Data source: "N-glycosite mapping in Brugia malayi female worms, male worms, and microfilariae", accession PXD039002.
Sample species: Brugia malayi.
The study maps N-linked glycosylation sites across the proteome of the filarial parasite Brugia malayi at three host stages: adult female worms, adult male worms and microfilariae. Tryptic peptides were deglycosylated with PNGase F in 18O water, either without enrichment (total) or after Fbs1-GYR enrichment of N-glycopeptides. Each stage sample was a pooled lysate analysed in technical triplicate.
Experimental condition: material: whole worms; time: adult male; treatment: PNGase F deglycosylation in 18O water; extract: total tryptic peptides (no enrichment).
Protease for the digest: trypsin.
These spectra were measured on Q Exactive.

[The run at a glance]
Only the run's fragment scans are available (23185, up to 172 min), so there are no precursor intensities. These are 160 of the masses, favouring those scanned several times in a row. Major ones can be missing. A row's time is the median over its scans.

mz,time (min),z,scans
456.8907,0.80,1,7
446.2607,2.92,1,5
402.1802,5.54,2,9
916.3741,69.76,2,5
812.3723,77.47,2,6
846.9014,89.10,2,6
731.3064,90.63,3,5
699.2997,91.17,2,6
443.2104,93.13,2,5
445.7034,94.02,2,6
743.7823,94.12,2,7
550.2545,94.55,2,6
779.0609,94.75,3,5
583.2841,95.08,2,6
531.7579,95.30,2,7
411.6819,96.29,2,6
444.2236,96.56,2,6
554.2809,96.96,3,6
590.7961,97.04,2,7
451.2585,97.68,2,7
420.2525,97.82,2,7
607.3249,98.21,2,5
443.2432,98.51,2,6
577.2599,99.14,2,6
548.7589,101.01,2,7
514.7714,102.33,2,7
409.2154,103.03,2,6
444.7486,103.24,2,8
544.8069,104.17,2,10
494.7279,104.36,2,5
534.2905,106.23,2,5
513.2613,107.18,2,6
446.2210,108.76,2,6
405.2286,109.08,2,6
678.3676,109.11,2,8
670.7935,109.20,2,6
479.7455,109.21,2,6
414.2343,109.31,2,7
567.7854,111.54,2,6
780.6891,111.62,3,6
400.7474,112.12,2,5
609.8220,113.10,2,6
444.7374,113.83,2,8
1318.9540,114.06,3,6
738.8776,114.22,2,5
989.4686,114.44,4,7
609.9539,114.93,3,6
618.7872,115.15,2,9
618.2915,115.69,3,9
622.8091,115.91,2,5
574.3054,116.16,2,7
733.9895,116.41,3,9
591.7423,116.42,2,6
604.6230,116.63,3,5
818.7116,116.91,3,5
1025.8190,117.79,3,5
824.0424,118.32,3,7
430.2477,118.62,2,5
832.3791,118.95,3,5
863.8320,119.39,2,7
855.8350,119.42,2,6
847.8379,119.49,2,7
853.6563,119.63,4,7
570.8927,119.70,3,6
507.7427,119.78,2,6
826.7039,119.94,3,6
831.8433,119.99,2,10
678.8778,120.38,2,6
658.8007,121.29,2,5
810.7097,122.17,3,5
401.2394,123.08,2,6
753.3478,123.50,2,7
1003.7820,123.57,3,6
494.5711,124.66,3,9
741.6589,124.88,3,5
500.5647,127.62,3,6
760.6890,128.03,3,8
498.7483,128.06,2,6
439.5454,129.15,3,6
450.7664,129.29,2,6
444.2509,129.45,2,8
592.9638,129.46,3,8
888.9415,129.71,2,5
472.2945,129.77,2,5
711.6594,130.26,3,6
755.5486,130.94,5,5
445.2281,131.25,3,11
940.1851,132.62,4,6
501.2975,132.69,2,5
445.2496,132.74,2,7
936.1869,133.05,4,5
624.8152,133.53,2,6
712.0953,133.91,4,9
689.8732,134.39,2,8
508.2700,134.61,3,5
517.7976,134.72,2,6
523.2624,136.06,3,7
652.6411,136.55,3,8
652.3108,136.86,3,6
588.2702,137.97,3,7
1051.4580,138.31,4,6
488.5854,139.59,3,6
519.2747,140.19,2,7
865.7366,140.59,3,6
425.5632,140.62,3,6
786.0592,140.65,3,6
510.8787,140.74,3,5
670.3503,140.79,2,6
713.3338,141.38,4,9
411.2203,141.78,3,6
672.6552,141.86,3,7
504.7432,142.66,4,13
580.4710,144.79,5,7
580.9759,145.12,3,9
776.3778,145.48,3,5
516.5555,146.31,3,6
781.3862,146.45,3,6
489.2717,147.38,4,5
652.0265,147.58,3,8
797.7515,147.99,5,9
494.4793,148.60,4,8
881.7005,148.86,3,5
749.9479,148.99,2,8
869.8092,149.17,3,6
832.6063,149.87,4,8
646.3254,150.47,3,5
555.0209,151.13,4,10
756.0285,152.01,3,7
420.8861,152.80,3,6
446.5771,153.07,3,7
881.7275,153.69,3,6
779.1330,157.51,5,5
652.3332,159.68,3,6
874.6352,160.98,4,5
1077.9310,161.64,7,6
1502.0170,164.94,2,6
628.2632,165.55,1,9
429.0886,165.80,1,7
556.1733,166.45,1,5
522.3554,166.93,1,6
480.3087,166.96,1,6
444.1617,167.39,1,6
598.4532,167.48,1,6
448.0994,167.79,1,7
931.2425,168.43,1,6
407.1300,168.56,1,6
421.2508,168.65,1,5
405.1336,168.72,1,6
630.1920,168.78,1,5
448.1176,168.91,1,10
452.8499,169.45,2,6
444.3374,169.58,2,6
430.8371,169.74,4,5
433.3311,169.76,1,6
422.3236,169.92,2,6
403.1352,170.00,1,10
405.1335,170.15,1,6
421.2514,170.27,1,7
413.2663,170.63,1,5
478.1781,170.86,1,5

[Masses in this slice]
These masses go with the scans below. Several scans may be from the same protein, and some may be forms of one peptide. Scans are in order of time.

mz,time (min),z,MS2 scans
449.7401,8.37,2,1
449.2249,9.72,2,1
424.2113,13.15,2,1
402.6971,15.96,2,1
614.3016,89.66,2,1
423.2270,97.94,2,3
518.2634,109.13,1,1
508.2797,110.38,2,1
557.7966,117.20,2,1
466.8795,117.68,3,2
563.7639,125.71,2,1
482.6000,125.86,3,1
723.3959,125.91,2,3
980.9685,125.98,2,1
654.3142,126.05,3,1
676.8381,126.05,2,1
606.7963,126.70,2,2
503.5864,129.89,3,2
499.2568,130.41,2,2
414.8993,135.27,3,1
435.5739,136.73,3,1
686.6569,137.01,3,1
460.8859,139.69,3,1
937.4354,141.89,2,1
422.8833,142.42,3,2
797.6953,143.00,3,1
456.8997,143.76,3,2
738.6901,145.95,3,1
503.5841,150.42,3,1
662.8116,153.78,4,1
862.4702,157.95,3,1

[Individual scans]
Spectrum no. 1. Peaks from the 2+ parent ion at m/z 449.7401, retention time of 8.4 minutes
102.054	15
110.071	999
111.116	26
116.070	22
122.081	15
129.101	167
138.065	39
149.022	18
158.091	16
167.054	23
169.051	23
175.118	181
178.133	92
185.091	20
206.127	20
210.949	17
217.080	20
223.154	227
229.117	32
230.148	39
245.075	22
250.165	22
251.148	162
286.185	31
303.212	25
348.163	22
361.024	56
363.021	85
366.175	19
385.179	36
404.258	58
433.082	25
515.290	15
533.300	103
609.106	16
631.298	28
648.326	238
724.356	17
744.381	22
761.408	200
Explained peaks: y1 +R (175.118) | y2 +K (303.212) | y3 +T (404.258) | y4 +E (533.300) | y5 +D (648.326) | y6 +L (761.408) | b2 +HL (251.148) | b3 +D (366.175) | b6 +ETK (724.356) | y1-NH3 (158.091) | y2-NH3 (286.185) | y4-H2O (515.290) | y5-NH3 (631.298) | y6-NH3 (744.381) | b3-H2O (348.163) | a2 (223.154) | int(DE-CO) (217.080) | int(LD) (229.117) | int(TK) (230.148) | int(DE) (245.075) | immonium E (102.054) | immonium H (110.071)
Proposed peptide: HLDETKR
How sure: near certain
Alternative assignments: none in contention
Source protein: Major antigen (Bma-lfi-1.2, A0A4E9EQ38)

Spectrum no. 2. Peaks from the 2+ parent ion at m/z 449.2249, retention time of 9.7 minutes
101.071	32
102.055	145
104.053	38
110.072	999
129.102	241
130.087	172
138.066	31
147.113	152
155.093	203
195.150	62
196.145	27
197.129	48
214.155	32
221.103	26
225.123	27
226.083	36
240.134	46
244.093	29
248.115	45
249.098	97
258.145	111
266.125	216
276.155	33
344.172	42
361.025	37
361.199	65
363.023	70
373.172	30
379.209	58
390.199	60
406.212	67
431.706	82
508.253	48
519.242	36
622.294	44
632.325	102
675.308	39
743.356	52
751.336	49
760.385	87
Explained peaks: y1 +K (147.113) | y2 +E (276.155) | y3 +N (390.199) | y4 +E (519.242) | y5 +L (632.325) | y6 +Q (760.385) | b2 +HQ (266.125) | b3 +L (379.209) | b4 +E (508.253) | b5 +N (622.294) | b6 +E (751.336) | y1-H2O (129.102) | y1-NH3 (130.087) | y2-H2O (258.145) | y3-NH3 (373.172) | y6-NH3 (743.356) | b2-H2O (248.115) | b2-NH3 (249.098) | b3-H2O (361.199) | int(EN-H2O) (226.083) | int(EN) (244.093) | immonium Q (101.071) | immonium E (102.055) | immonium H (110.072)
Proposed peptide: HQLENEK
How sure: near certain
Alternative assignments: none in contention
Source protein: Major antigen (Bma-lfi-1.2, A0A4E9EQ38)

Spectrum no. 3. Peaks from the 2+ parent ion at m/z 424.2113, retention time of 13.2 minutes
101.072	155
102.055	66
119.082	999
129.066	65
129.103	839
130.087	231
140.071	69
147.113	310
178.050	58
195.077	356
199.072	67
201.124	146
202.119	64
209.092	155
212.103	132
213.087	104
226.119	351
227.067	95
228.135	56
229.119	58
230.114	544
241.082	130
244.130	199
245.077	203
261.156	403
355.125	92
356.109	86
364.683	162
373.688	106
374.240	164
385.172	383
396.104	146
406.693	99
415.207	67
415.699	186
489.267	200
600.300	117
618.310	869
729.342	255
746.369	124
Explained peaks: y1 +K (147.113) | y2 +N (261.156) | y3 +L (374.240) | y4 +D (489.267) | y5 +E (618.310) | y6 +Q (746.369) | y6²⁺ (373.688) | b2 +TQ (230.114) | y1-H2O (129.103) | y1-NH3 (130.087) | y2-NH3 (244.130) | y5-H2O (600.300) | y6-NH3 (729.342) | y6-H2O²⁺ (364.683) | b2-H2O (212.103) | b2-NH3 (213.087) | a2 (202.119) | parent-H2O²⁺ (415.207) | parent-NH3²⁺ (415.699) | int(DL-CO) (201.124) | int(ED-H2O) (227.067) | int(LN) (228.135) | int(DL) (229.119) | int(ED) (245.077) | immonium Q (101.072) | immonium E (102.055)
Proposed peptide: TQEDLNK
How sure: near certain
Alternative assignments: none in contention
Source protein: Major antigen (Bma-lfi-1.2, A0A4E9EQ38)

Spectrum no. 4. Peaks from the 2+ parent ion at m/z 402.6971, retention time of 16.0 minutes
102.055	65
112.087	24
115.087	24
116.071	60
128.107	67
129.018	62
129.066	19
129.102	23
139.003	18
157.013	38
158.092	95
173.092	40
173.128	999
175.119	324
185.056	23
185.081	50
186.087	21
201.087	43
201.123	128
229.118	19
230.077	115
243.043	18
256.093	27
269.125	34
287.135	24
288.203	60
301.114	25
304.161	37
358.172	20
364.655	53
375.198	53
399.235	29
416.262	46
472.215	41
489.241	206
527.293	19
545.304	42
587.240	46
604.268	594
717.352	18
Explained peaks: y1 +R (175.119) | y2 +E (304.161) | y3 +A (375.198) | y4 +N (489.241) | y5 +D (604.268) | y6 +L (717.352) | b2 +SL (201.123) | y1-NH3 (158.092) | y2-NH3 (287.135) | y3-NH3 (358.172) | y4-NH3 (472.215) | y5-NH3 (587.240) | a2 (173.128) | int(AE-CO) (173.092) | int(NA) (186.087) | int(AE) (201.087) | int(LD) (229.118) | int(DN) (230.077) | int(DNA) (301.114) | immonium E (102.055) | immonium R-NH3 (112.087)
Proposed peptide: SLDNAER
How sure: near certain
Alternative assignments: none in contention
Source protein: Major antigen (Bma-lfi-1.2, A0A4E9EQ38)

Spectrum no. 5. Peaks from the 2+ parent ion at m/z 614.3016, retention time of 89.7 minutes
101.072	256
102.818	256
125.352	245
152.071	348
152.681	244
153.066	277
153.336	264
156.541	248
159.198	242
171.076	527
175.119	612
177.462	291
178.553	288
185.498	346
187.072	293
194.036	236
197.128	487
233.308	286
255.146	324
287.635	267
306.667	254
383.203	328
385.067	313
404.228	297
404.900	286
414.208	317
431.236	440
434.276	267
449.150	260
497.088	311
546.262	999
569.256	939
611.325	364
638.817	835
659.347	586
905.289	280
Explained peaks: y1 +R (175.119) | y3 +QQ (431.236) | y4 +D (546.262) | y5 +L (659.347) | b5 (569.256) | y3-NH3 (414.208) | a2 (197.128) | immonium Q (101.072)
Proposed peptide: (pyro)-QLTNELDQQR
How sure: very likely
Alternative assignments: none in contention
Source protein: Major antigen (Bma-lfi-1.2, A0A4E9EQ38)

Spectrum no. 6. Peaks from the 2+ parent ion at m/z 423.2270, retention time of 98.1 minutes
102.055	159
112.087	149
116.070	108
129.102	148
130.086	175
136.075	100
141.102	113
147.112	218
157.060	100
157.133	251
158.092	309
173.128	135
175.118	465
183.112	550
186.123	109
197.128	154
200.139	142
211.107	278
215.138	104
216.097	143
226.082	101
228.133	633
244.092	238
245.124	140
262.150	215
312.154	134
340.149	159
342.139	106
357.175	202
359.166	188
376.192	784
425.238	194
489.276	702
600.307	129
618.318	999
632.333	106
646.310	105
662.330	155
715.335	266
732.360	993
Explained peaks: y1 +R (175.118) | y2 +S (262.150) | y3 +N (376.192) | y4 +L (489.276) | y5 +E (618.318) | y6 +N (732.360) | b2 +LN (228.133) | b3 +E (357.175) | y1-NH3 (158.092) | y2-NH3 (245.124) | y3-NH3 (359.166) | y5-H2O (600.307) | y6-NH3 (715.335) | b2-NH3 (211.107) | b3-NH3 (340.149) | a2 (200.139) | int(NE-CO) (216.097) | int(NE-H2O) (226.082) | int(NE) (244.092) | immonium E (102.055) | immonium R-NH3 (112.087)
Proposed peptide: LNELNSR
How sure: near certain
Alternative assignments: none in contention
Source protein: Major antigen (Bma-lfi-1.2, A0A4E9EQ38)

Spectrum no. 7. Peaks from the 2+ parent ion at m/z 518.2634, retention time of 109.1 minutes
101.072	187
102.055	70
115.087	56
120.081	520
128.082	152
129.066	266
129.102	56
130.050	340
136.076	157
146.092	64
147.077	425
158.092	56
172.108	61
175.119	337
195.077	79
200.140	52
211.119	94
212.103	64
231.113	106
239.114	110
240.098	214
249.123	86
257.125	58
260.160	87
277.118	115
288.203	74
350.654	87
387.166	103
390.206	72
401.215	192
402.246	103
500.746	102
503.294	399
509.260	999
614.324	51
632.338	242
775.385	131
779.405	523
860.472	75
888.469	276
Explained peaks: y1 +R (175.119) | y2 +I (288.203) | y3 +N (402.246) | y4 +T (503.294) | y5 +E (632.338) | y6 +F (779.405) | y6²⁺ (390.206) | b2 +QQ (257.125) | y1-NH3 (158.092) | y5-H2O (614.324) | b2-H2O (239.114) | b2-NH3 (240.098) | b3-NH3 (387.166) | a1 (101.072) | parent-H2O²⁺ (509.260) | int(FE-CO) (249.123) | int(FE) (277.118) | immonium E (102.055) | immonium F (120.081)
Proposed peptide: QQFETNIR
How sure: near certain
Alternative assignments: none in contention
Source protein: Major antigen (Bma-lfi-1.2, A0A4E9EQ38)

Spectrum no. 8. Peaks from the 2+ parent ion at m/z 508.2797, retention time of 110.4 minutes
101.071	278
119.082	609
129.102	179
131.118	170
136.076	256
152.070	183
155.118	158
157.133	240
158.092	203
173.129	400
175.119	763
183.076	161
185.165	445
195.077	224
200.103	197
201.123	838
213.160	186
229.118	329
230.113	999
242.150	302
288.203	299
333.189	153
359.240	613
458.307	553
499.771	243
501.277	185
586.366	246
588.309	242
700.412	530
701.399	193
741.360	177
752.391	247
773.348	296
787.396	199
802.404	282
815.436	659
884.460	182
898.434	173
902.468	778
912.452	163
Explained peaks: y1 +R (175.119) | y2 +L (288.203) | y3 +A (359.240) | y4 +V (458.307) | y5 +Q (586.366) | y6 +N (700.412) | y7 +D (815.436) | y8 +S (902.468) | b2 +LS (201.123) | y1-NH3 (158.092) | y8-H2O (884.460) | a2 (173.129) | parent-NH3²⁺ (499.771) | immonium Q (101.071)
Proposed peptide: LSDNQVALR
How sure: near certain
Alternative assignments: none in contention
Source protein: Major antigen (Bma-lfi-1.2, A0A4E9EQ38)

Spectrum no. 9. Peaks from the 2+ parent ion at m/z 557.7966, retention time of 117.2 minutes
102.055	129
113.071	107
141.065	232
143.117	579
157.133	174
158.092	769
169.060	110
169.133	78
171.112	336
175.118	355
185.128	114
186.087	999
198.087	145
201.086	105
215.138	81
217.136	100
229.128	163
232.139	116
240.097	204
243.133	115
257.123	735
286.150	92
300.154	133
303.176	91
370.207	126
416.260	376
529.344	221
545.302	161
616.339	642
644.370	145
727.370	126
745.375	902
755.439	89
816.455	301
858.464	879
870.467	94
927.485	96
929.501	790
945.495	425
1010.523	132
Explained peaks: y1 +R (175.118) | y2 +Q (303.176) | y3 +L (416.260) | y4 +E (545.302) | y5 +A (616.339) | y6 +E (745.375) | y7 +L (858.464) | y8 +A (929.501) | b2 +NA (186.087) | b3 +A (257.123) | b4 +L (370.207) | y2-NH3 (286.150) | y6-H2O (727.370) | b2-NH3 (169.060) | b3-NH3 (240.097) | a2 (158.092) | a3 (229.128) | int(AL-CO) (157.133) | int(AL) (185.128) | int(EA) (201.086) | int(LE-CO) (215.138) | int(LE) (243.133) | immonium E (102.055)
Proposed peptide: NAALEAELQR
How sure: near certain
Alternative assignments: none in contention
Source protein: Major antigen (Bma-lfi-1.2, A0A4E9EQ38)

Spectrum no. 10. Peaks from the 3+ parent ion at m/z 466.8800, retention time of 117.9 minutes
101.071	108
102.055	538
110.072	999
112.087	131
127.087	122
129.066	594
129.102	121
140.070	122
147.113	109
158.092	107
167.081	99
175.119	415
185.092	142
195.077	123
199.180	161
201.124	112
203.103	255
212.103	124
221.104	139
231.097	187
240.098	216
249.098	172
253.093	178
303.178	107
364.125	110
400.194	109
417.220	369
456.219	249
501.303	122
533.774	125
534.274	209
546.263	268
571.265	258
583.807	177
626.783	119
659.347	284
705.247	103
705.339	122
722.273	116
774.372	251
Explained peaks: y1 +R (175.119) | y2 +Q (303.178) | y3 +N (417.220) | y4 +E (546.263) | y5 +L (659.347) | y6 +D (774.372) | y7²⁺ +H (456.219) | y9²⁺ +TE (571.265) | y1-NH3 (158.092) | y3-NH3 (400.194) | y10-NH3²⁺ (626.783) | b2-H2O (240.098) | b6-H2O (722.273) | a1 (102.055) | int(TE-CO) (203.103) | int(TE) (231.097) | int(HD) (253.093) | immonium Q (101.071) | immonium H (110.072) | immonium R-NH3 (112.087)
Proposed peptide: EQTEHDLENQR
How sure: near certain
Alternative assignments: none in contention
Source protein: Major antigen (Bma-lfi-1.2, A0A4E9EQ38)

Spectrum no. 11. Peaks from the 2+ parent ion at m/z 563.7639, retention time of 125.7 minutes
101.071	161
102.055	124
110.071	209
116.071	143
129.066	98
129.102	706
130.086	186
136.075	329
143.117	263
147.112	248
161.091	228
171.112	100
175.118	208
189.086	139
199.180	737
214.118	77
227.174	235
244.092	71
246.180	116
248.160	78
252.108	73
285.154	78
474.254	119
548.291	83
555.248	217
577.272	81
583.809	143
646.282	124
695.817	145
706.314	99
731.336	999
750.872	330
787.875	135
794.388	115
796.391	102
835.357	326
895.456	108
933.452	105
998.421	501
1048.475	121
Explained peaks: y1 +R (175.118) | y4 +C(cam)IE (577.272) | y5 +E (706.314) | y6 +E (835.357) | y7 +Y (998.421) | parent-NH3²⁺ (555.248) | immonium E (102.055) | immonium Y (136.075)
Proposed peptide: KYEEC(cam)IER
How sure: near certain
Alternative assignments: none in contention
Source protein: Major antigen (Bma-lfi-1.2, A0A4E9EQ38)

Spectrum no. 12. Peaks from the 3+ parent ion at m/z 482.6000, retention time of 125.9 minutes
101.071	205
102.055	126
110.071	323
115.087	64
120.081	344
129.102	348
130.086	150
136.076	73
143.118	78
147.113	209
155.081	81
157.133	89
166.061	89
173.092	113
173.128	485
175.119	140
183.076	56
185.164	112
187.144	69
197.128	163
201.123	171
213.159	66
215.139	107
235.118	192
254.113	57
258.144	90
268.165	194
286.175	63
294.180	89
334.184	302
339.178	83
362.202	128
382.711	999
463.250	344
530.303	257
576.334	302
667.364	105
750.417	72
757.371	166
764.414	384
Explained peaks: y1 +K (147.113) | y3 +SQ (362.202) | y4 +T (463.250) | y5 +I (576.334) | b2 +IT (215.139) | b3 +A (286.175) | b7 (757.371) | y1-H2O (129.102) | y1-NH3 (130.086) | y2-NH3 (258.144) | y3-NH3²⁺ (173.092) | b2-H2O (197.128) | b3-H2O (268.165) | a2 (187.144) | immonium Q (101.071) | immonium E (102.055)
Proposed peptide: ITAIENDLITSQK
How sure: near certain
Alternative assignments: none in contention
Source protein: Major antigen (Bma-lfi-1.2, A0A4E9EQ38)

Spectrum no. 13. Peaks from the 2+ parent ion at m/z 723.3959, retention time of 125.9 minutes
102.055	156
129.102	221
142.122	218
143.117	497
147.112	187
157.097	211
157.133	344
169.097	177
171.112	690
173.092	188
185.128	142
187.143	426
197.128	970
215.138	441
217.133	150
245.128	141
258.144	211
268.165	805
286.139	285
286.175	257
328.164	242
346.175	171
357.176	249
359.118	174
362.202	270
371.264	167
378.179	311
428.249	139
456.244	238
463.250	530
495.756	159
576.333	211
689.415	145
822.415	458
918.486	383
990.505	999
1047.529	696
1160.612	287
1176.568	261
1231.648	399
Same neutral mass as scan 12, in a different charge state and at about the same time. Recurring here: that scan's b2, b3, y1, y3, y4 and y5.
Explained peaks: y1 +K (147.112) | y3 +SQ (362.202) | y4 +T (463.250) | y5 +I (576.333) | y6 +L (689.415) | y8 +ND (918.486) | y9 +E (1047.529) | y10 +I (1160.612) | y11 +A (1231.648) | b2 +IT (215.138) | b3 +A (286.175) | y1-H2O (129.102) | y2-NH3 (258.144) | b2-H2O (197.128) | b3-H2O (268.165) | a2 (187.143) | int(AI-CO) (157.133) | int(TA) (173.092) | int(AI) (185.128) | int(IEN) (357.176) | int(END) (359.118) | int(NDLI) (456.244) | immonium E (102.055)
Proposed peptide: ITAIENDLITSQK
How sure: near certain
Alternative assignments: none in contention
Source protein: Major antigen (Bma-lfi-1.2, A0A4E9EQ38)

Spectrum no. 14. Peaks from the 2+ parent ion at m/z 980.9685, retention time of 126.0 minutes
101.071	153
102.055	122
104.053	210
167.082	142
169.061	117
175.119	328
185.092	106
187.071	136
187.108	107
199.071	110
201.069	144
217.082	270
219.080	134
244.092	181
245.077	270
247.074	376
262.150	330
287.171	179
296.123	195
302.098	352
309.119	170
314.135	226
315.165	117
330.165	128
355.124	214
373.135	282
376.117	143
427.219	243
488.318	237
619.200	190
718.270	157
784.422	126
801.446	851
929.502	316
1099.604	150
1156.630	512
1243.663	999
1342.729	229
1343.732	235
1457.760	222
Explained peaks: y1 +R (175.119) | y2 +S (262.150) | y4 +LI (488.318) | y7 +PSE (801.446) | y8 +Q (929.502) | y10 +GI (1099.604) | y11 +G (1156.630) | y12 +S (1243.663) | y13 +V (1342.729) | y14 +D (1457.760) | b2 +MD (247.074) | b3 +E (376.117) | b6 +GAD (619.200) | b7 +V (718.270) | y7-NH3 (784.422) | a2 (219.080) | int(PS-H2O) (167.082) | int(EG-H2O) (169.061) | int(PS) (185.092) | int(EG) (187.071) | int(VS) (187.108) | int(SE-H2O) (199.071) | int(SE) (217.082) | int(GAD) (244.092) | int(DE) (245.077) | int(PSE-H2O) (296.123) | int(DEG) (302.098) | int(PSE) (314.135) | int(SGGI) (315.165) | int(SEL) (330.165) | int(DEGA) (373.135) | int(PSEL) (427.219) | immonium Q (101.071) | immonium E (102.055) | immonium M (104.053) | y13 M+1 (1343.732)
Proposed peptide: MDEGADVSGGIQPSELISR
How sure: near certain
Alternative assignments: none in contention
Source protein: Major antigen (Bma-lfi-1.2, A0A4E9EQ38)

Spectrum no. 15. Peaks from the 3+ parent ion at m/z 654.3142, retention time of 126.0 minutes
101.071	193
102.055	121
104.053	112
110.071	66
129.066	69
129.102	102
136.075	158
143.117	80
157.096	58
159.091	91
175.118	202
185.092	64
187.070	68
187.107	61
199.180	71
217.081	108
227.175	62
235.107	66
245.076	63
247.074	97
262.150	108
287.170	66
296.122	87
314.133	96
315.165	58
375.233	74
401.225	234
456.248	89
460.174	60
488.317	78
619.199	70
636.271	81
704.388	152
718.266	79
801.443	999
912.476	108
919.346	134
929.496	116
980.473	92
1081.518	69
The same neutral mass as scan 14, in a different charge state and at about the same time. Shared peaks include that scan's b2, b6, b7, y1, y2, y4, y7 and y8.
Explained peaks: y1 +R (175.118) | y2 +S (262.150) | y3 +I (375.233) | y4 +L (488.317) | y6 +SE (704.388) | y7 +P (801.443) | y7²⁺ (401.225) | y8 +Q (929.496) | b2 +MD (247.074) | b6 (619.199) | b7 +V (718.266) | b10 +SGG (919.346) | y8-NH3 (912.476) | y8-H2O²⁺ (456.248) | int(GA) (129.066) | int(PS-CO) (157.096) | int(PS) (185.092) | int(EG) (187.070) | int(VS) (187.107) | int(LI-CO) (199.180) | int(SE) (217.081) | int(LI) (227.175) | int(DE) (245.076) | int(PSE-H2O) (296.122) | int(PSE) (314.133) | int(SGGI) (315.165) | immonium Q (101.071) | immonium E (102.055) | immonium M (104.053)
Proposed peptide: MDEGADVSGGIQPSELISR
How sure: near certain
Alternative assignments: none in contention
Source protein: Major antigen (Bma-lfi-1.2, A0A4E9EQ38)

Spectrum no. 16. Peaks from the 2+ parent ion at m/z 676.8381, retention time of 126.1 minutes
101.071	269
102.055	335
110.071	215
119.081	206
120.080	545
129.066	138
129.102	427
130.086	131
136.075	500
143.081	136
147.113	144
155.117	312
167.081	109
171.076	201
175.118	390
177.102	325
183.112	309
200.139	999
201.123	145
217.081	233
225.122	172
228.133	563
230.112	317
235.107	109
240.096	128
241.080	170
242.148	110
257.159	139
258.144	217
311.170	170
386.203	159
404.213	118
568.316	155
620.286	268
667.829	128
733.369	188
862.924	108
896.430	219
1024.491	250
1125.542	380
Explained peaks: y1 +K (147.113) | y3 +EQ (404.213) | y5 +SE (620.286) | y6 +L (733.369) | y7 +Y (896.430) | y8 +Q (1024.491) | y9 +T (1125.542) | b2 +NL (228.133) | y1-H2O (129.102) | y1-NH3 (130.086) | y2-H2O (257.159) | y2-NH3 (258.144) | y3-H2O (386.203) | b3-H2O (311.170) | a2 (200.139) | parent-H2O²⁺ (667.829) | int(LS-H2O) (183.112) | int(LS) (201.123) | int(SE) (217.081) | int(TQ) (230.112) | immonium Q (101.071) | immonium E (102.055) | immonium Y (136.075)
Proposed peptide: NLTQYLSEEQK
How sure: near certain
Alternative assignments: none in contention
Source protein: Major antigen (Bma-lfi-1.2, A0A4E9EQ38)

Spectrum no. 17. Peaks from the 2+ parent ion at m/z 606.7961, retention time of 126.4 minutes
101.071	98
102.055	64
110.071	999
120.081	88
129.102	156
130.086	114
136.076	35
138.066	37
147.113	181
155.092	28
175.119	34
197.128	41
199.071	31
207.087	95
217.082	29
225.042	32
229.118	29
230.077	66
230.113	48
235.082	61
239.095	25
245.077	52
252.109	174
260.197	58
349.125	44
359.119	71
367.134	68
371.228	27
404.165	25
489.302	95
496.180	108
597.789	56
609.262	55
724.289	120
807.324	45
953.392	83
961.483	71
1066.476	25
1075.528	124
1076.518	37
Explained peaks: y1 +K (147.113) | y2 +I (260.197) | y4 +TQ (489.302) | y8 (961.483) | y9 +N (1075.528) | b2 +HN (252.109) | b3 +D (367.134) | b4 +E (496.180) | b5 +L (609.262) | b6 +D (724.289) | b8 +TQ (953.392) | b9 +I (1066.476) | y1-H2O (129.102) | y1-NH3 (130.086) | y3-NH3 (371.228) | b2-NH3 (235.082) | b3-H2O (349.125) | b7-H2O (807.324) | b7-H2O²⁺ (404.165) | parent-H2O²⁺ (597.789) | int(DT-H2O) (199.071) | int(DT) (217.082) | int(LD) (229.118) | int(ND) (230.077) | int(TQ) (230.113) | int(DE) (245.077) | int(NDE) (359.119) | immonium Q (101.071) | immonium E (102.055) | immonium H (110.071)
Proposed peptide: HNDELDTQIK
How sure: near certain
Alternative assignments: none in contention
Source protein: Major antigen (Bma-lfi-1.2, A0A4E9EQ38)

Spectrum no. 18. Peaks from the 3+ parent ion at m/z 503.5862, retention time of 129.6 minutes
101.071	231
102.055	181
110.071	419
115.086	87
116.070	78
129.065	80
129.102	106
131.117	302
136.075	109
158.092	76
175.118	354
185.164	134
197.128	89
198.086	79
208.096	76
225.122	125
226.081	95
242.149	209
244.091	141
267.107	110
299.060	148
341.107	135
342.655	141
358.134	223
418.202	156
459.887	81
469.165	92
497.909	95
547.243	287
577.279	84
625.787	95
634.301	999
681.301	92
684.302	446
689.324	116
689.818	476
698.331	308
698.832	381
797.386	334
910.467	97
Explained peaks: y1 +R (175.118) | y3 +NE (418.202) | y4 +E (547.243) | y5 +H (684.302) | y5²⁺ (342.655) | y6 +L (797.386) | y7 +L (910.467) | y9²⁺ +DQ (577.279) | y10²⁺ +N (634.301) | y11²⁺ +Q (698.331) | b2 +IQ (242.149) | y1-NH3 (158.092) | y10-NH3²⁺ (625.787) | y11-H2O²⁺ (689.324) | y11-NH3²⁺ (689.818) | b2-NH3 (225.122) | parent-NH3³⁺ (497.909) | int(DQ) (244.091) | int(HE) (267.107) | int(QND) (358.134) | immonium Q (101.071) | immonium E (102.055) | immonium H (110.071) | y11²⁺ M+1 (698.832)
Proposed peptide: IQNDQLLHENER
How sure: near certain
Alternative assignments: none in contention
Source protein: Major antigen (Bma-lfi-1.2, A0A4E9EQ38)

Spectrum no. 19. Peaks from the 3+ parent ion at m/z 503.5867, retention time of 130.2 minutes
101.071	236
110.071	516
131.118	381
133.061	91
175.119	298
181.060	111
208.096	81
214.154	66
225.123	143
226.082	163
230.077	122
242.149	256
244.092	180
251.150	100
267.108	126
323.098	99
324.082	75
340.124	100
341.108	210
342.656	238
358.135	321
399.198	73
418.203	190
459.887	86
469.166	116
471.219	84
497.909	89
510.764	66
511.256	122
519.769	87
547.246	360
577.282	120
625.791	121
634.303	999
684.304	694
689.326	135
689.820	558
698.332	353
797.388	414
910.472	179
Same precursor as scan 18. Recurring here: that scan's y4, y5, y5²⁺, y6, y7, y9²⁺, y10²⁺ and y11²⁺.
Explained peaks: y1 +R (175.119) | y3 +NE (418.203) | y4 +E (547.246) | y5 +H (684.304) | y5²⁺ (342.656) | y6 +L (797.388) | y6²⁺ (399.198) | y7 +L (910.472) | y8²⁺ +Q (519.769) | y9²⁺ +D (577.282) | y10²⁺ +N (634.303) | y11²⁺ +Q (698.332) | b2 +IQ (242.149) | b4 +ND (471.219) | y8-H2O²⁺ (510.764) | y8-NH3²⁺ (511.256) | y10-NH3²⁺ (625.791) | y11-H2O²⁺ (689.326) | y11-NH3²⁺ (689.820) | b2-NH3 (225.123) | a2 (214.154) | parent-NH3³⁺ (497.909) | int(ND) (230.077) | int(DQ) (244.092) | int(LH) (251.150) | int(HE) (267.108) | int(QND) (358.135) | immonium Q (101.071) | immonium H (110.071)
Proposed peptide: IQNDQLLHENER
How sure: near certain
Alternative assignments: none in contention
Source protein: Major antigen (Bma-lfi-1.2, A0A4E9EQ38)

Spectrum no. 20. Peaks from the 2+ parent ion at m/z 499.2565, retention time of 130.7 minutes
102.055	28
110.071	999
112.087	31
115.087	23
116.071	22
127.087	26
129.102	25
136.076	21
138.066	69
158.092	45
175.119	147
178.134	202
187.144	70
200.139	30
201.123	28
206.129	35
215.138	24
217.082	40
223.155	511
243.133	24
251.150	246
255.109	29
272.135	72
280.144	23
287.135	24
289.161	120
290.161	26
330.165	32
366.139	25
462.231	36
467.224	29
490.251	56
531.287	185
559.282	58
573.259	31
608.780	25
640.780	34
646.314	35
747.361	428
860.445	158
Explained peaks: y1 +R (175.119) | y2 +N (289.161) | y4 +LE (531.287) | y5 +D (646.314) | y6 +T (747.361) | y7 +I (860.445) | b2 +HI (251.150) | b4 +TD (467.224) | y1-NH3 (158.092) | y2-NH3 (272.135) | a2 (223.155) | parent-H2O²⁺ (490.251) | int(IT-CO) (187.144) | int(IT) (215.138) | int(TD) (217.082) | int(LE) (243.133) | int(ITD) (330.165) | immonium E (102.055) | immonium H (110.071) | immonium R-NH3 (112.087)
Proposed peptide: HITDLENR
How sure: near certain
Alternative assignments: none in contention
Source protein: Major antigen (Bma-lfi-1.2, A0A4E9EQ38)

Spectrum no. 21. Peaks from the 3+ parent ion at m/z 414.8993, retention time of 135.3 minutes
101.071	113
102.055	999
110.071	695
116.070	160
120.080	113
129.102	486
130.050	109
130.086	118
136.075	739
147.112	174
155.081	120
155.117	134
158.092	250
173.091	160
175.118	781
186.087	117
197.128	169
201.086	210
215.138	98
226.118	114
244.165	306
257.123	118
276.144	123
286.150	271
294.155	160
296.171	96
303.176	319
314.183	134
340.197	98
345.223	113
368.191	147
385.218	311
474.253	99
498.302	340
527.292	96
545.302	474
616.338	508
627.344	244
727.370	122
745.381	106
Against scan 9, this peptide measures about 128.10 Da heavier. The peaks in common include scan 9's y1, y2, y4, y5 and y6. Shifted by that mass: that scan's b2 to 314.183 (b3 here), b3 to 385.218 (b4 here), b4 to 498.302 (b5 here).
Explained peaks: y1 +R (175.118) | y2 +Q (303.176) | y4 +EL (545.302) | y5 +A (616.338) | y6 +E (745.381) | b3 +KNA (314.183) | b4 +A (385.218) | b5 +L (498.302) | b6 +E (627.344) | y1-NH3 (158.092) | y2-NH3 (286.150) | y4-H2O (527.292) | y6-H2O (727.370) | b2-NH3 (226.118) | b3-H2O (296.171) | b4-NH3 (368.191) | int(EA-CO) (173.091) | int(NA) (186.087) | int(EA) (201.086) | int(NAA) (257.123) | immonium Q (101.071) | immonium E (102.055)
Proposed peptide: KNAALEAELQR
How sure: near certain
Alternative assignments: none in contention
Source protein: Major antigen (Bma-lfi-1.2, A0A4E9EQ38)

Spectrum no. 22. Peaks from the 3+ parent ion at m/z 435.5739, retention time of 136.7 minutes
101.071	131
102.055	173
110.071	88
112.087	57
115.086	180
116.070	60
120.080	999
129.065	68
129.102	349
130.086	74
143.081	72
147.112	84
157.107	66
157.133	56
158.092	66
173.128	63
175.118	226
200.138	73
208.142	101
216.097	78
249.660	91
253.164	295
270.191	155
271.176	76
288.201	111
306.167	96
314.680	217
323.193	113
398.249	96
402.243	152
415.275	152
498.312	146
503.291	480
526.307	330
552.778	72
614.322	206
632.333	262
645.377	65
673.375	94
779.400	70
Relative to scan 7, the neutral mass is about 269.19 Da heavier. The peaks in common include scan 7's y1, y2, y3, y4, y5 and y6. Moved by the same mass: that scan's b2 to 526.307 (b4 here).
Explained peaks: y1 +R (175.118) | y2 +I (288.201) | y3 +N (402.243) | y4 +T (503.291) | y5 +E (632.333) | y6 +F (779.400) | b2 +LR (270.191) | b3 +Q (398.249) | b4 +Q (526.307) | b5 +F (673.375) | y1-H2O (157.107) | y1-NH3 (158.092) | y2-NH3 (271.176) | y5-H2O (614.322) | b2-NH3 (253.164) | a4 (498.312) | a5 (645.377) | int(TN) (216.097) | immonium Q (101.071) | immonium E (102.055) | immonium R-NH3 (112.087) | immonium F (120.080)
Proposed peptide: LRQQFETNIR
How sure: near certain
Alternative assignments: none in contention
Source protein: Major antigen (Bma-lfi-1.2, A0A4E9EQ38)

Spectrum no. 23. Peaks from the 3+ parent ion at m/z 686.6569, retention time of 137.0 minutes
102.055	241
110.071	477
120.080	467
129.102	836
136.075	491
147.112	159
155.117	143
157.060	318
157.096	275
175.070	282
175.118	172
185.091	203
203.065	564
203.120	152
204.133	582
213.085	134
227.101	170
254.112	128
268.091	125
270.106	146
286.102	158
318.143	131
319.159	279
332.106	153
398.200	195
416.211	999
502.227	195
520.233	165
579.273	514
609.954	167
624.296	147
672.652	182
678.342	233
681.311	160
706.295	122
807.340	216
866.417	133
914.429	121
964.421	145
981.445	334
Explained peaks: y1 +K (147.112) | y2 +G (204.133) | y3 +D (319.159) | y4 +P (416.211) | y5 +Y (579.273) | y6 +V (678.342) | y8 +ST (866.417) | y9 +D (981.445) | b2 +SD (203.065) | b3 +E (332.106) | b9 (964.421) | y1-H2O (129.102) | y4-H2O (398.200) | a2 (175.070) | int(PS-CO) (157.096) | int(PS) (185.091) | int(PD) (213.085) | int(EP) (227.101) | int(PDG) (270.106) | int(PSSFT) (520.233) | immonium E (102.055) | immonium F (120.080) | immonium Y (136.075)
Proposed peptide: SDEPSSFTLIDSTVYPDGK
How sure: near certain
Alternative assignments: none in contention
Source protein: Major antigen (Bma-lfi-1.2, A0A4E9EQ38)

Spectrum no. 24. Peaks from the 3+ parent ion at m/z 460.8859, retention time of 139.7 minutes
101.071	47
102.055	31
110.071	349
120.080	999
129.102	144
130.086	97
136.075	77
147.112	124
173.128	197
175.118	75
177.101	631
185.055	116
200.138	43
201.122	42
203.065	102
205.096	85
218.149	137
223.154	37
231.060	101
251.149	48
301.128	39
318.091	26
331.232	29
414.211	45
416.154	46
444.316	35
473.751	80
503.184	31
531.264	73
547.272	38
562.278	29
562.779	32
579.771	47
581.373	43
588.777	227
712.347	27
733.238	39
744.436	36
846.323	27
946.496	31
Explained peaks: y1 +K (147.112) | y2 +A (218.149) | y3 +I (331.232) | y4 +L (444.316) | y5 +H (581.373) | y6 +Y (744.436) | y8 +SD (946.496) | y8²⁺ (473.751) | y9²⁺ +D (531.264) | y10²⁺ +D (588.777) | b2 +GF (205.096) | y1-H2O (129.102) | y1-NH3 (130.086) | y2-H2O (200.138) | y2-NH3 (201.122) | y10-H2O²⁺ (579.771) | a2 (177.101) | int(DS-H2O) (185.055) | int(DS) (203.065) | int(HL-CO) (223.154) | int(DD) (231.060) | int(HL) (251.149) | int(YH) (301.128) | int(DDS) (318.091) | int(YHL) (414.211) | int(DYH) (416.154) | int(SDYH) (503.184) | immonium H (110.071) | immonium F (120.080) | immonium Y (136.075)
Proposed peptide: GFDDSDYHLIAK
How sure: near certain
Alternative assignments: none in contention
Source protein: Major antigen (Bma-lfi-1.2, A0A4E9EQ38)

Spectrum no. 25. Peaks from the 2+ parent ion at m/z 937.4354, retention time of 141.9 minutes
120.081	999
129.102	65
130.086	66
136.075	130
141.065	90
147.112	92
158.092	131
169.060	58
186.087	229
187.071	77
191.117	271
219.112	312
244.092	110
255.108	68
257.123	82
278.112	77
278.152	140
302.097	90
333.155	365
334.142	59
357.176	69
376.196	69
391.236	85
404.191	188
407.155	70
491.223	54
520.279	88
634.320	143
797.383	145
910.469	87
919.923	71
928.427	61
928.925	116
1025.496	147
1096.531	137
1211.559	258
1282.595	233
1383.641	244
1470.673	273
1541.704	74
Explained peaks: y1 +K (147.112) | y2 +M (278.152) | y3 +L (391.236) | y4 +E (520.279) | y5 +N (634.320) | y6 +Y (797.383) | y7 +L (910.469) | y8 +D (1025.496) | y9 +A (1096.531) | y10 +D (1211.559) | y11 +A (1282.595) | y12 +T (1383.641) | y13 +S (1470.673) | y14 +A (1541.704) | b2 +FA (219.112) | b3 +N (333.155) | b4 +A (404.191) | b5 +S (491.223) | y1-H2O (129.102) | y1-NH3 (130.086) | a2 (191.117) | a4 (376.196) | parent-H2O²⁺ (928.427) | parent-NH3²⁺ (928.925) | int(AN-CO) (158.092) | int(AN) (186.087) | int(AD) (187.071) | int(NE) (244.092) | int(ANA) (257.123) | int(YN) (278.112) | int(DAD) (302.097) | int(NEL) (357.176) | int(YNE) (407.155) | immonium F (120.081) | immonium Y (136.075)
Proposed peptide: FANASTADADLYNELMK
How sure: near certain
Alternative assignments: none in contention
Source protein: Major antigen (Bma-lfi-1.2, A0A4E9EQ38)

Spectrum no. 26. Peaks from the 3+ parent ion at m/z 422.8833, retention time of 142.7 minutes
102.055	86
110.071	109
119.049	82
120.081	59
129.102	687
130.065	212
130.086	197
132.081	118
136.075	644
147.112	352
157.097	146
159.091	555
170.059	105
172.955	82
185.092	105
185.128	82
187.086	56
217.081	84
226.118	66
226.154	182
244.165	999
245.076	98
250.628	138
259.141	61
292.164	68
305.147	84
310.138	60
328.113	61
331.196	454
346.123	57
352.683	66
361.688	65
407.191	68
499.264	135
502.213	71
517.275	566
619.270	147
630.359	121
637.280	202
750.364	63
Explained peaks: y1 +K (147.112) | y2 +P (244.165) | y3 +S (331.196) | y4 +W (517.275) | y4²⁺ (259.141) | y5 +L (630.359) | b2 +YK (292.164) | b3 +D (407.191) | b5 +ET (637.280) | b6 +L (750.364) | y1-H2O (129.102) | y1-NH3 (130.086) | y2-H2O (226.154) | y3-H2O²⁺ (157.097) | y4-H2O (499.264) | y4-NH3²⁺ (250.628) | b5-H2O (619.270) | b5-H2O²⁺ (310.138) | int(SP) (185.092) | int(DE-CO) (217.081) | int(DE) (245.076) | int(DET-H2O) (328.113) | int(DET) (346.123) | immonium E (102.055) | immonium Y (136.075) | immonium W (159.091)
Proposed peptide: YKDETLWSPK
How sure: near certain
Alternative assignments: none in contention
Source protein: Major antigen (Bma-lfi-1.2, A0A4E9EQ38)

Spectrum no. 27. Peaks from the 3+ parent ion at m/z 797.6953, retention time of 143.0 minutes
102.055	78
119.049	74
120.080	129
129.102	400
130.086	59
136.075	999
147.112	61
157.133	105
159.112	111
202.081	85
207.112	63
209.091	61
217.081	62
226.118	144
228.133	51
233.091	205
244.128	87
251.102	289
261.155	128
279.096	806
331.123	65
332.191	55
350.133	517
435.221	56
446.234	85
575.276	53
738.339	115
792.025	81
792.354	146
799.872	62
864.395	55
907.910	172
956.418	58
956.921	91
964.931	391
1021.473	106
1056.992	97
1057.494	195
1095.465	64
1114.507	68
Explained peaks: y1 +K (147.112) | y2 +N (261.155) | y3 +A (332.191) | y4 +N (446.234) | y5 +E (575.276) | y6 +Y (738.339) | y9 +NNE (1095.465) | y13²⁺ (799.872) | y14²⁺ +E (864.395) | y15²⁺ +S (907.910) | y16²⁺ +N (964.931) | y17²⁺ +L (1021.473) | y18²⁺ +A (1056.992) | y19²⁺ +D (1114.507) | b2 +YD (279.096) | b3 +A (350.133) | y1-H2O (129.102) | y1-NH3 (130.086) | y2-NH3 (244.128) | y16-NH3²⁺ (956.418) | a2 (251.102) | parent-NH3³⁺ (792.025) | int(NS) (202.081) | int(SE) (217.081) | int(LN) (228.133) | int(NSE) (331.123) | immonium E (102.055) | immonium F (120.080) | immonium Y (136.075) | parent-NH3³⁺ M+1 (792.354) | y16-NH3²⁺ M+1 (956.921) | y18²⁺ M+1 (1057.494)
Proposed peptide: YDALNSEFDKLNNEYENANK
How sure: near certain
Alternative assignments: none in contention
Source protein: Major antigen (Bma-lfi-1.2, A0A4E9EQ38)

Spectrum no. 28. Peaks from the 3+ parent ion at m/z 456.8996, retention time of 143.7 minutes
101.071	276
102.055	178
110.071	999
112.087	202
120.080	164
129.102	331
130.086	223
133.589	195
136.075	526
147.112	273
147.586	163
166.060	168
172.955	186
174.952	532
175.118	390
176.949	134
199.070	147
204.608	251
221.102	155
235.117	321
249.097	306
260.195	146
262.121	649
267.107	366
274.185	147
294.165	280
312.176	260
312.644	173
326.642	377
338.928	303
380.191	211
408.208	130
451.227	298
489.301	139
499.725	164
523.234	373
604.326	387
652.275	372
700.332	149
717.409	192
Relative to scan 17, this peptide measures about 156.10 Da heavier. Shared peaks include that scan's y1, y2 and y4. Shifted by that mass: that scan's b2 to 408.208 (b3 here), b3 to 523.234 (b4 here), b4 to 652.275 (b5 here).
Explained peaks: y1 +K (147.112) | y2 +I (260.195) | y4 +TQ (489.301) | y5 +D (604.326) | y6 +L (717.409) | b2 +RH (294.165) | b2²⁺ (147.586) | b3 +N (408.208) | b3²⁺ (204.608) | b4 +D (523.234) | b4²⁺ (262.121) | b5 +E (652.275) | b5²⁺ (326.642) | y1-H2O (129.102) | y1-NH3 (130.086) | parent-NH3³⁺ (451.227) | immonium Q (101.071) | immonium E (102.055) | immonium H (110.071) | immonium R-NH3 (112.087)
Proposed peptide: RHNDELDTQIK
How sure: near certain
Alternative assignments: none in contention
Source protein: Major antigen (Bma-lfi-1.2, A0A4E9EQ38)

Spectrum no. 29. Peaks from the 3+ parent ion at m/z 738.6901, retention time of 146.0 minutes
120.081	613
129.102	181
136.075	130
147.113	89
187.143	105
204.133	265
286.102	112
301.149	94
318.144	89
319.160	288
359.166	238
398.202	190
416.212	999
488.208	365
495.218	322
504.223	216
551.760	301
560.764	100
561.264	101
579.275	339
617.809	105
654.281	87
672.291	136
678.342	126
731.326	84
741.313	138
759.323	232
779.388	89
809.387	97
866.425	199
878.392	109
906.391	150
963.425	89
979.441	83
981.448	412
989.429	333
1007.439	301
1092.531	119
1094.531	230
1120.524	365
Relative to scan 23, the neutral mass is about 156.10 Da heavier. Recurring here: that scan's y1, y2, y3, y4, y5, y6, y8 and y9. Shifted by that mass: that scan's b2 to 359.166 (b3 here), b3 to 488.208 (b4 here), b9 to 1120.524 (b10 here).
Explained peaks: y1 +K (147.113) | y2 +G (204.133) | y3 +D (319.160) | y4 +P (416.212) | y5 +Y (579.275) | y6 +V (678.342) | y7 +T (779.388) | y8 +S (866.425) | y9 +D (981.448) | y10 +I (1094.531) | b3 +RSD (359.166) | b4 +E (488.208) | b6 +PS (672.291) | b7 +S (759.323) | b8 +F (906.391) | b9 +T (1007.439) | b9²⁺ (504.223) | b10 +L (1120.524) | b10²⁺ (560.764) | y1-H2O (129.102) | y3-H2O (301.149) | y4-H2O (398.202) | y5-H2O (561.264) | b6-H2O (654.281) | b7-H2O (741.313) | b9-H2O (989.429) | b9-H2O²⁺ (495.218) | b10-H2O²⁺ (551.760) | b15-H2O²⁺ (809.387) | a7 (731.326) | a8 (878.392) | a9 (979.441) | a10 (1092.531) | immonium F (120.081) | immonium Y (136.075)
Proposed peptide: RSDEPSSFTLIDSTVYPDGK
How sure: near certain
Alternative assignments: none in contention
Source protein: Major antigen (Bma-lfi-1.2, A0A4E9EQ38)

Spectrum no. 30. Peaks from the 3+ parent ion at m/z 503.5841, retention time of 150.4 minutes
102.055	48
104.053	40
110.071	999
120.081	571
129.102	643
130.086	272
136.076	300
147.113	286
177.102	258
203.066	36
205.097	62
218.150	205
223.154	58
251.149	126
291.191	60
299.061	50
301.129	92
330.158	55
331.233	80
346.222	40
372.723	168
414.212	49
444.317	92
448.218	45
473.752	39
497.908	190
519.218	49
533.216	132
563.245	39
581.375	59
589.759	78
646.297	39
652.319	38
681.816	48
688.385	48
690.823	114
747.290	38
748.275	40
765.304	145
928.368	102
Compared with scan 24, this peptide measures about 128.09 Da heavier. The peaks in common include that scan's y1, y2, y3, y4, y5 and y8²⁺.
Explained peaks: y1 +K (147.113) | y2 +A (218.150) | y3 +I (331.233) | y4 +L (444.317) | y5 +H (581.375) | y5²⁺ (291.191) | y6²⁺ +Y (372.723) | y8²⁺ +SD (473.752) | y12²⁺ (690.823) | b4 (448.218) | b5 +D (563.245) | b7 +SD (765.304) | b8 +Y (928.368) | b9²⁺ +H (533.216) | b10²⁺ +L (589.759) | b11²⁺ +I (646.297) | b12²⁺ +A (681.816) | y1-H2O (129.102) | y1-NH3 (130.086) | b7-H2O (747.290) | b7-NH3 (748.275) | parent-NH3³⁺ (497.908) | int(GF-CO) (177.102) | int(DS) (203.066) | int(GF) (205.097) | int(HL-CO) (223.154) | int(HL) (251.149) | int(YH) (301.129) | int(YHL) (414.212) | immonium H (110.071) | immonium F (120.081) | immonium Y (136.076)
Proposed peptide: KGFDDSDYHLIAK
How sure: near certain
Alternative assignments: none in contention
Source protein: Major antigen (Bma-lfi-1.2, A0A4E9EQ38)

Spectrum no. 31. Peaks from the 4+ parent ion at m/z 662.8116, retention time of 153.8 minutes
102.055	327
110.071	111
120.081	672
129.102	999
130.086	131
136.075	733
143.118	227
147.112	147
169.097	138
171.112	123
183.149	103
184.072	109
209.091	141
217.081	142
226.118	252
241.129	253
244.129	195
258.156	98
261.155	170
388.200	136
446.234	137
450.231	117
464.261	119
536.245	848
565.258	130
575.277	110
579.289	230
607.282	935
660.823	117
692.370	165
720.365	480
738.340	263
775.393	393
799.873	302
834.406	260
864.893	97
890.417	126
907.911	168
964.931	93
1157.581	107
Compared with scan 27, this peptide measures about 257.15 Da heavier. The peaks in common include that scan's y1, y2, y4, y5, y6, y13²⁺, y15²⁺ and y16²⁺. Shifted by that mass: scan 27's b2 to 536.245 (b4 here), b3 to 607.282 (b5 here).
Explained peaks: y1 +K (147.112) | y2 +N (261.155) | y4 +NA (446.234) | y5 +E (575.277) | y6 +Y (738.340) | y13²⁺ (799.873) | y15²⁺ +SE (907.911) | y16²⁺ +N (964.931) | b2 +TR (258.156) | b4 +YD (536.245) | b5 +A (607.282) | b6 +L (720.365) | b7 +N (834.406) | y1-H2O (129.102) | y1-NH3 (130.086) | y2-NH3 (244.129) | b2-NH3 (241.129) | a5 (579.289) | a6 (692.370) | int(SE) (217.081) | immonium E (102.055) | immonium F (120.081) | immonium Y (136.075)
Proposed peptide: TRYDALNSEFDKLNNEYENANK
How sure: near certain
Alternative assignments: none in contention
Source protein: Major antigen (Bma-lfi-1.2, A0A4E9EQ38)

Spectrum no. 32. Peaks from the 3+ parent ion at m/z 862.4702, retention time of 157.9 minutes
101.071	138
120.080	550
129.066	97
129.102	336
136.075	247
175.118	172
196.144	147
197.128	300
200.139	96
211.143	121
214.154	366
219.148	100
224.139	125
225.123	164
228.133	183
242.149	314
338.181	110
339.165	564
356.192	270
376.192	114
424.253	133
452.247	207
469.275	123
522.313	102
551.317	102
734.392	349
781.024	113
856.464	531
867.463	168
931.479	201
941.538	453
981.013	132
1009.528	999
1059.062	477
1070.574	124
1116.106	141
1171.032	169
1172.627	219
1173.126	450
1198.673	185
Explained peaks: y1 +R (175.118) | y3 +SN (376.192) | y8 (941.538) | y9 +E (1070.574) | y10 +K (1198.673) | y17²⁺ (931.479) | y18²⁺ +V (981.013) | y19²⁺ +G (1009.528) | y20²⁺ +V (1059.062) | y22²⁺ +NL (1172.627) | b2 +QL (242.149) | b3 +N (356.192) | b4 +L (469.275) | b2-H2O (224.139) | b2-NH3 (225.123) | b3-H2O (338.181) | b3-NH3 (339.165) | b4-NH3 (452.247) | b5-NH3 (551.317) | a1 (101.071) | a2 (214.154) | parent-H2O³⁺ (856.464) | int(LN-CO) (200.139) | int(PL) (211.143) | int(LN) (228.133) | immonium Y (136.075) | y22²⁺ M+1 (1173.126)
Proposed peptide: QLNLVGVEGGYSGIKEPLLIESNR
How sure: very likely
Alternative assignments: none in contention
Source protein: Major antigen (Bma-lfi-1.2, A0A4E9EQ38)

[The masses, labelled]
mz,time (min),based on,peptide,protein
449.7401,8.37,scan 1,HLDETKR,Bma-lfi-1.2
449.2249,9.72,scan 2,HQLENEK,Bma-lfi-1.2
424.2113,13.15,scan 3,TQEDLNK,Bma-lfi-1.2
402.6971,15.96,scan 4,SLDNAER,Bma-lfi-1.2
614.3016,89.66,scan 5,(pyro)-QLTNELDQQR,Bma-lfi-1.2
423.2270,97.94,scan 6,LNELNSR,Bma-lfi-1.2
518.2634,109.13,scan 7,QQFETNIR,Bma-lfi-1.2
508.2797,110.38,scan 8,LSDNQVALR,Bma-lfi-1.2
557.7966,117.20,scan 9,NAALEAELQR,Bma-lfi-1.2
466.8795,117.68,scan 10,EQTEHDLENQR,Bma-lfi-1.2
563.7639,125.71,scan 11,KYEEC(cam)IER,Bma-lfi-1.2
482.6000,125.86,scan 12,ITAIENDLITSQK,Bma-lfi-1.2
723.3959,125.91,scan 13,ITAIENDLITSQK,Bma-lfi-1.2
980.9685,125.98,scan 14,MDEGADVSGGIQPSELISR,Bma-lfi-1.2
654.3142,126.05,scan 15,MDEGADVSGGIQPSELISR,Bma-lfi-1.2
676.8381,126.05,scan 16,NLTQYLSEEQK,Bma-lfi-1.2
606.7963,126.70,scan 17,HNDELDTQIK,Bma-lfi-1.2
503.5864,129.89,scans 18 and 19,IQNDQLLHENER,Bma-lfi-1.2
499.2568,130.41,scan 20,HITDLENR,Bma-lfi-1.2
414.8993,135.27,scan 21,KNAALEAELQR,Bma-lfi-1.2
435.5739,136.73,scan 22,LRQQFETNIR,Bma-lfi-1.2
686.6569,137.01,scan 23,SDEPSSFTLIDSTVYPDGK,Bma-lfi-1.2
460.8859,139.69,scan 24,GFDDSDYHLIAK,Bma-lfi-1.2
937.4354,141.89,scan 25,FANASTADADLYNELMK,Bma-lfi-1.2
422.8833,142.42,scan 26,YKDETLWSPK,Bma-lfi-1.2
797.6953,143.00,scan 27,YDALNSEFDKLNNEYENANK,Bma-lfi-1.2
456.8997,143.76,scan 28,RHNDELDTQIK,Bma-lfi-1.2
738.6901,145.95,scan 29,RSDEPSSFTLIDSTVYPDGK,Bma-lfi-1.2
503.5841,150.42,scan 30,KGFDDSDYHLIAK,Bma-lfi-1.2
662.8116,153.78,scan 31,TRYDALNSEFDKLNNEYENANK,Bma-lfi-1.2
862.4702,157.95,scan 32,QLNLVGVEGGYSGIKEPLLIESNR,Bma-lfi-1.2

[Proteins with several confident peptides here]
- Scans 1, 2, 3, 4, 5, 6, 7, 8, 9, 10, 11, 12, 13, 14, 15, 16, 17, 18, 19, 20, 21, 22, 23, 24, 25, 26, 27, 28, 29, 30, 31 and 32: 29 peptides of Major antigen (Bma-lfi-1.2, A0A4E9EQ38). These scans cover residues 128-146, 199-205, 237-244, 249-291, 311-332, 344-354, 375-385, 401-424, 464-488, 502-512, 517-525, 622-628, 746-784, 819-825, 861-871, 877-889 and 894-900 of its 2163 residues.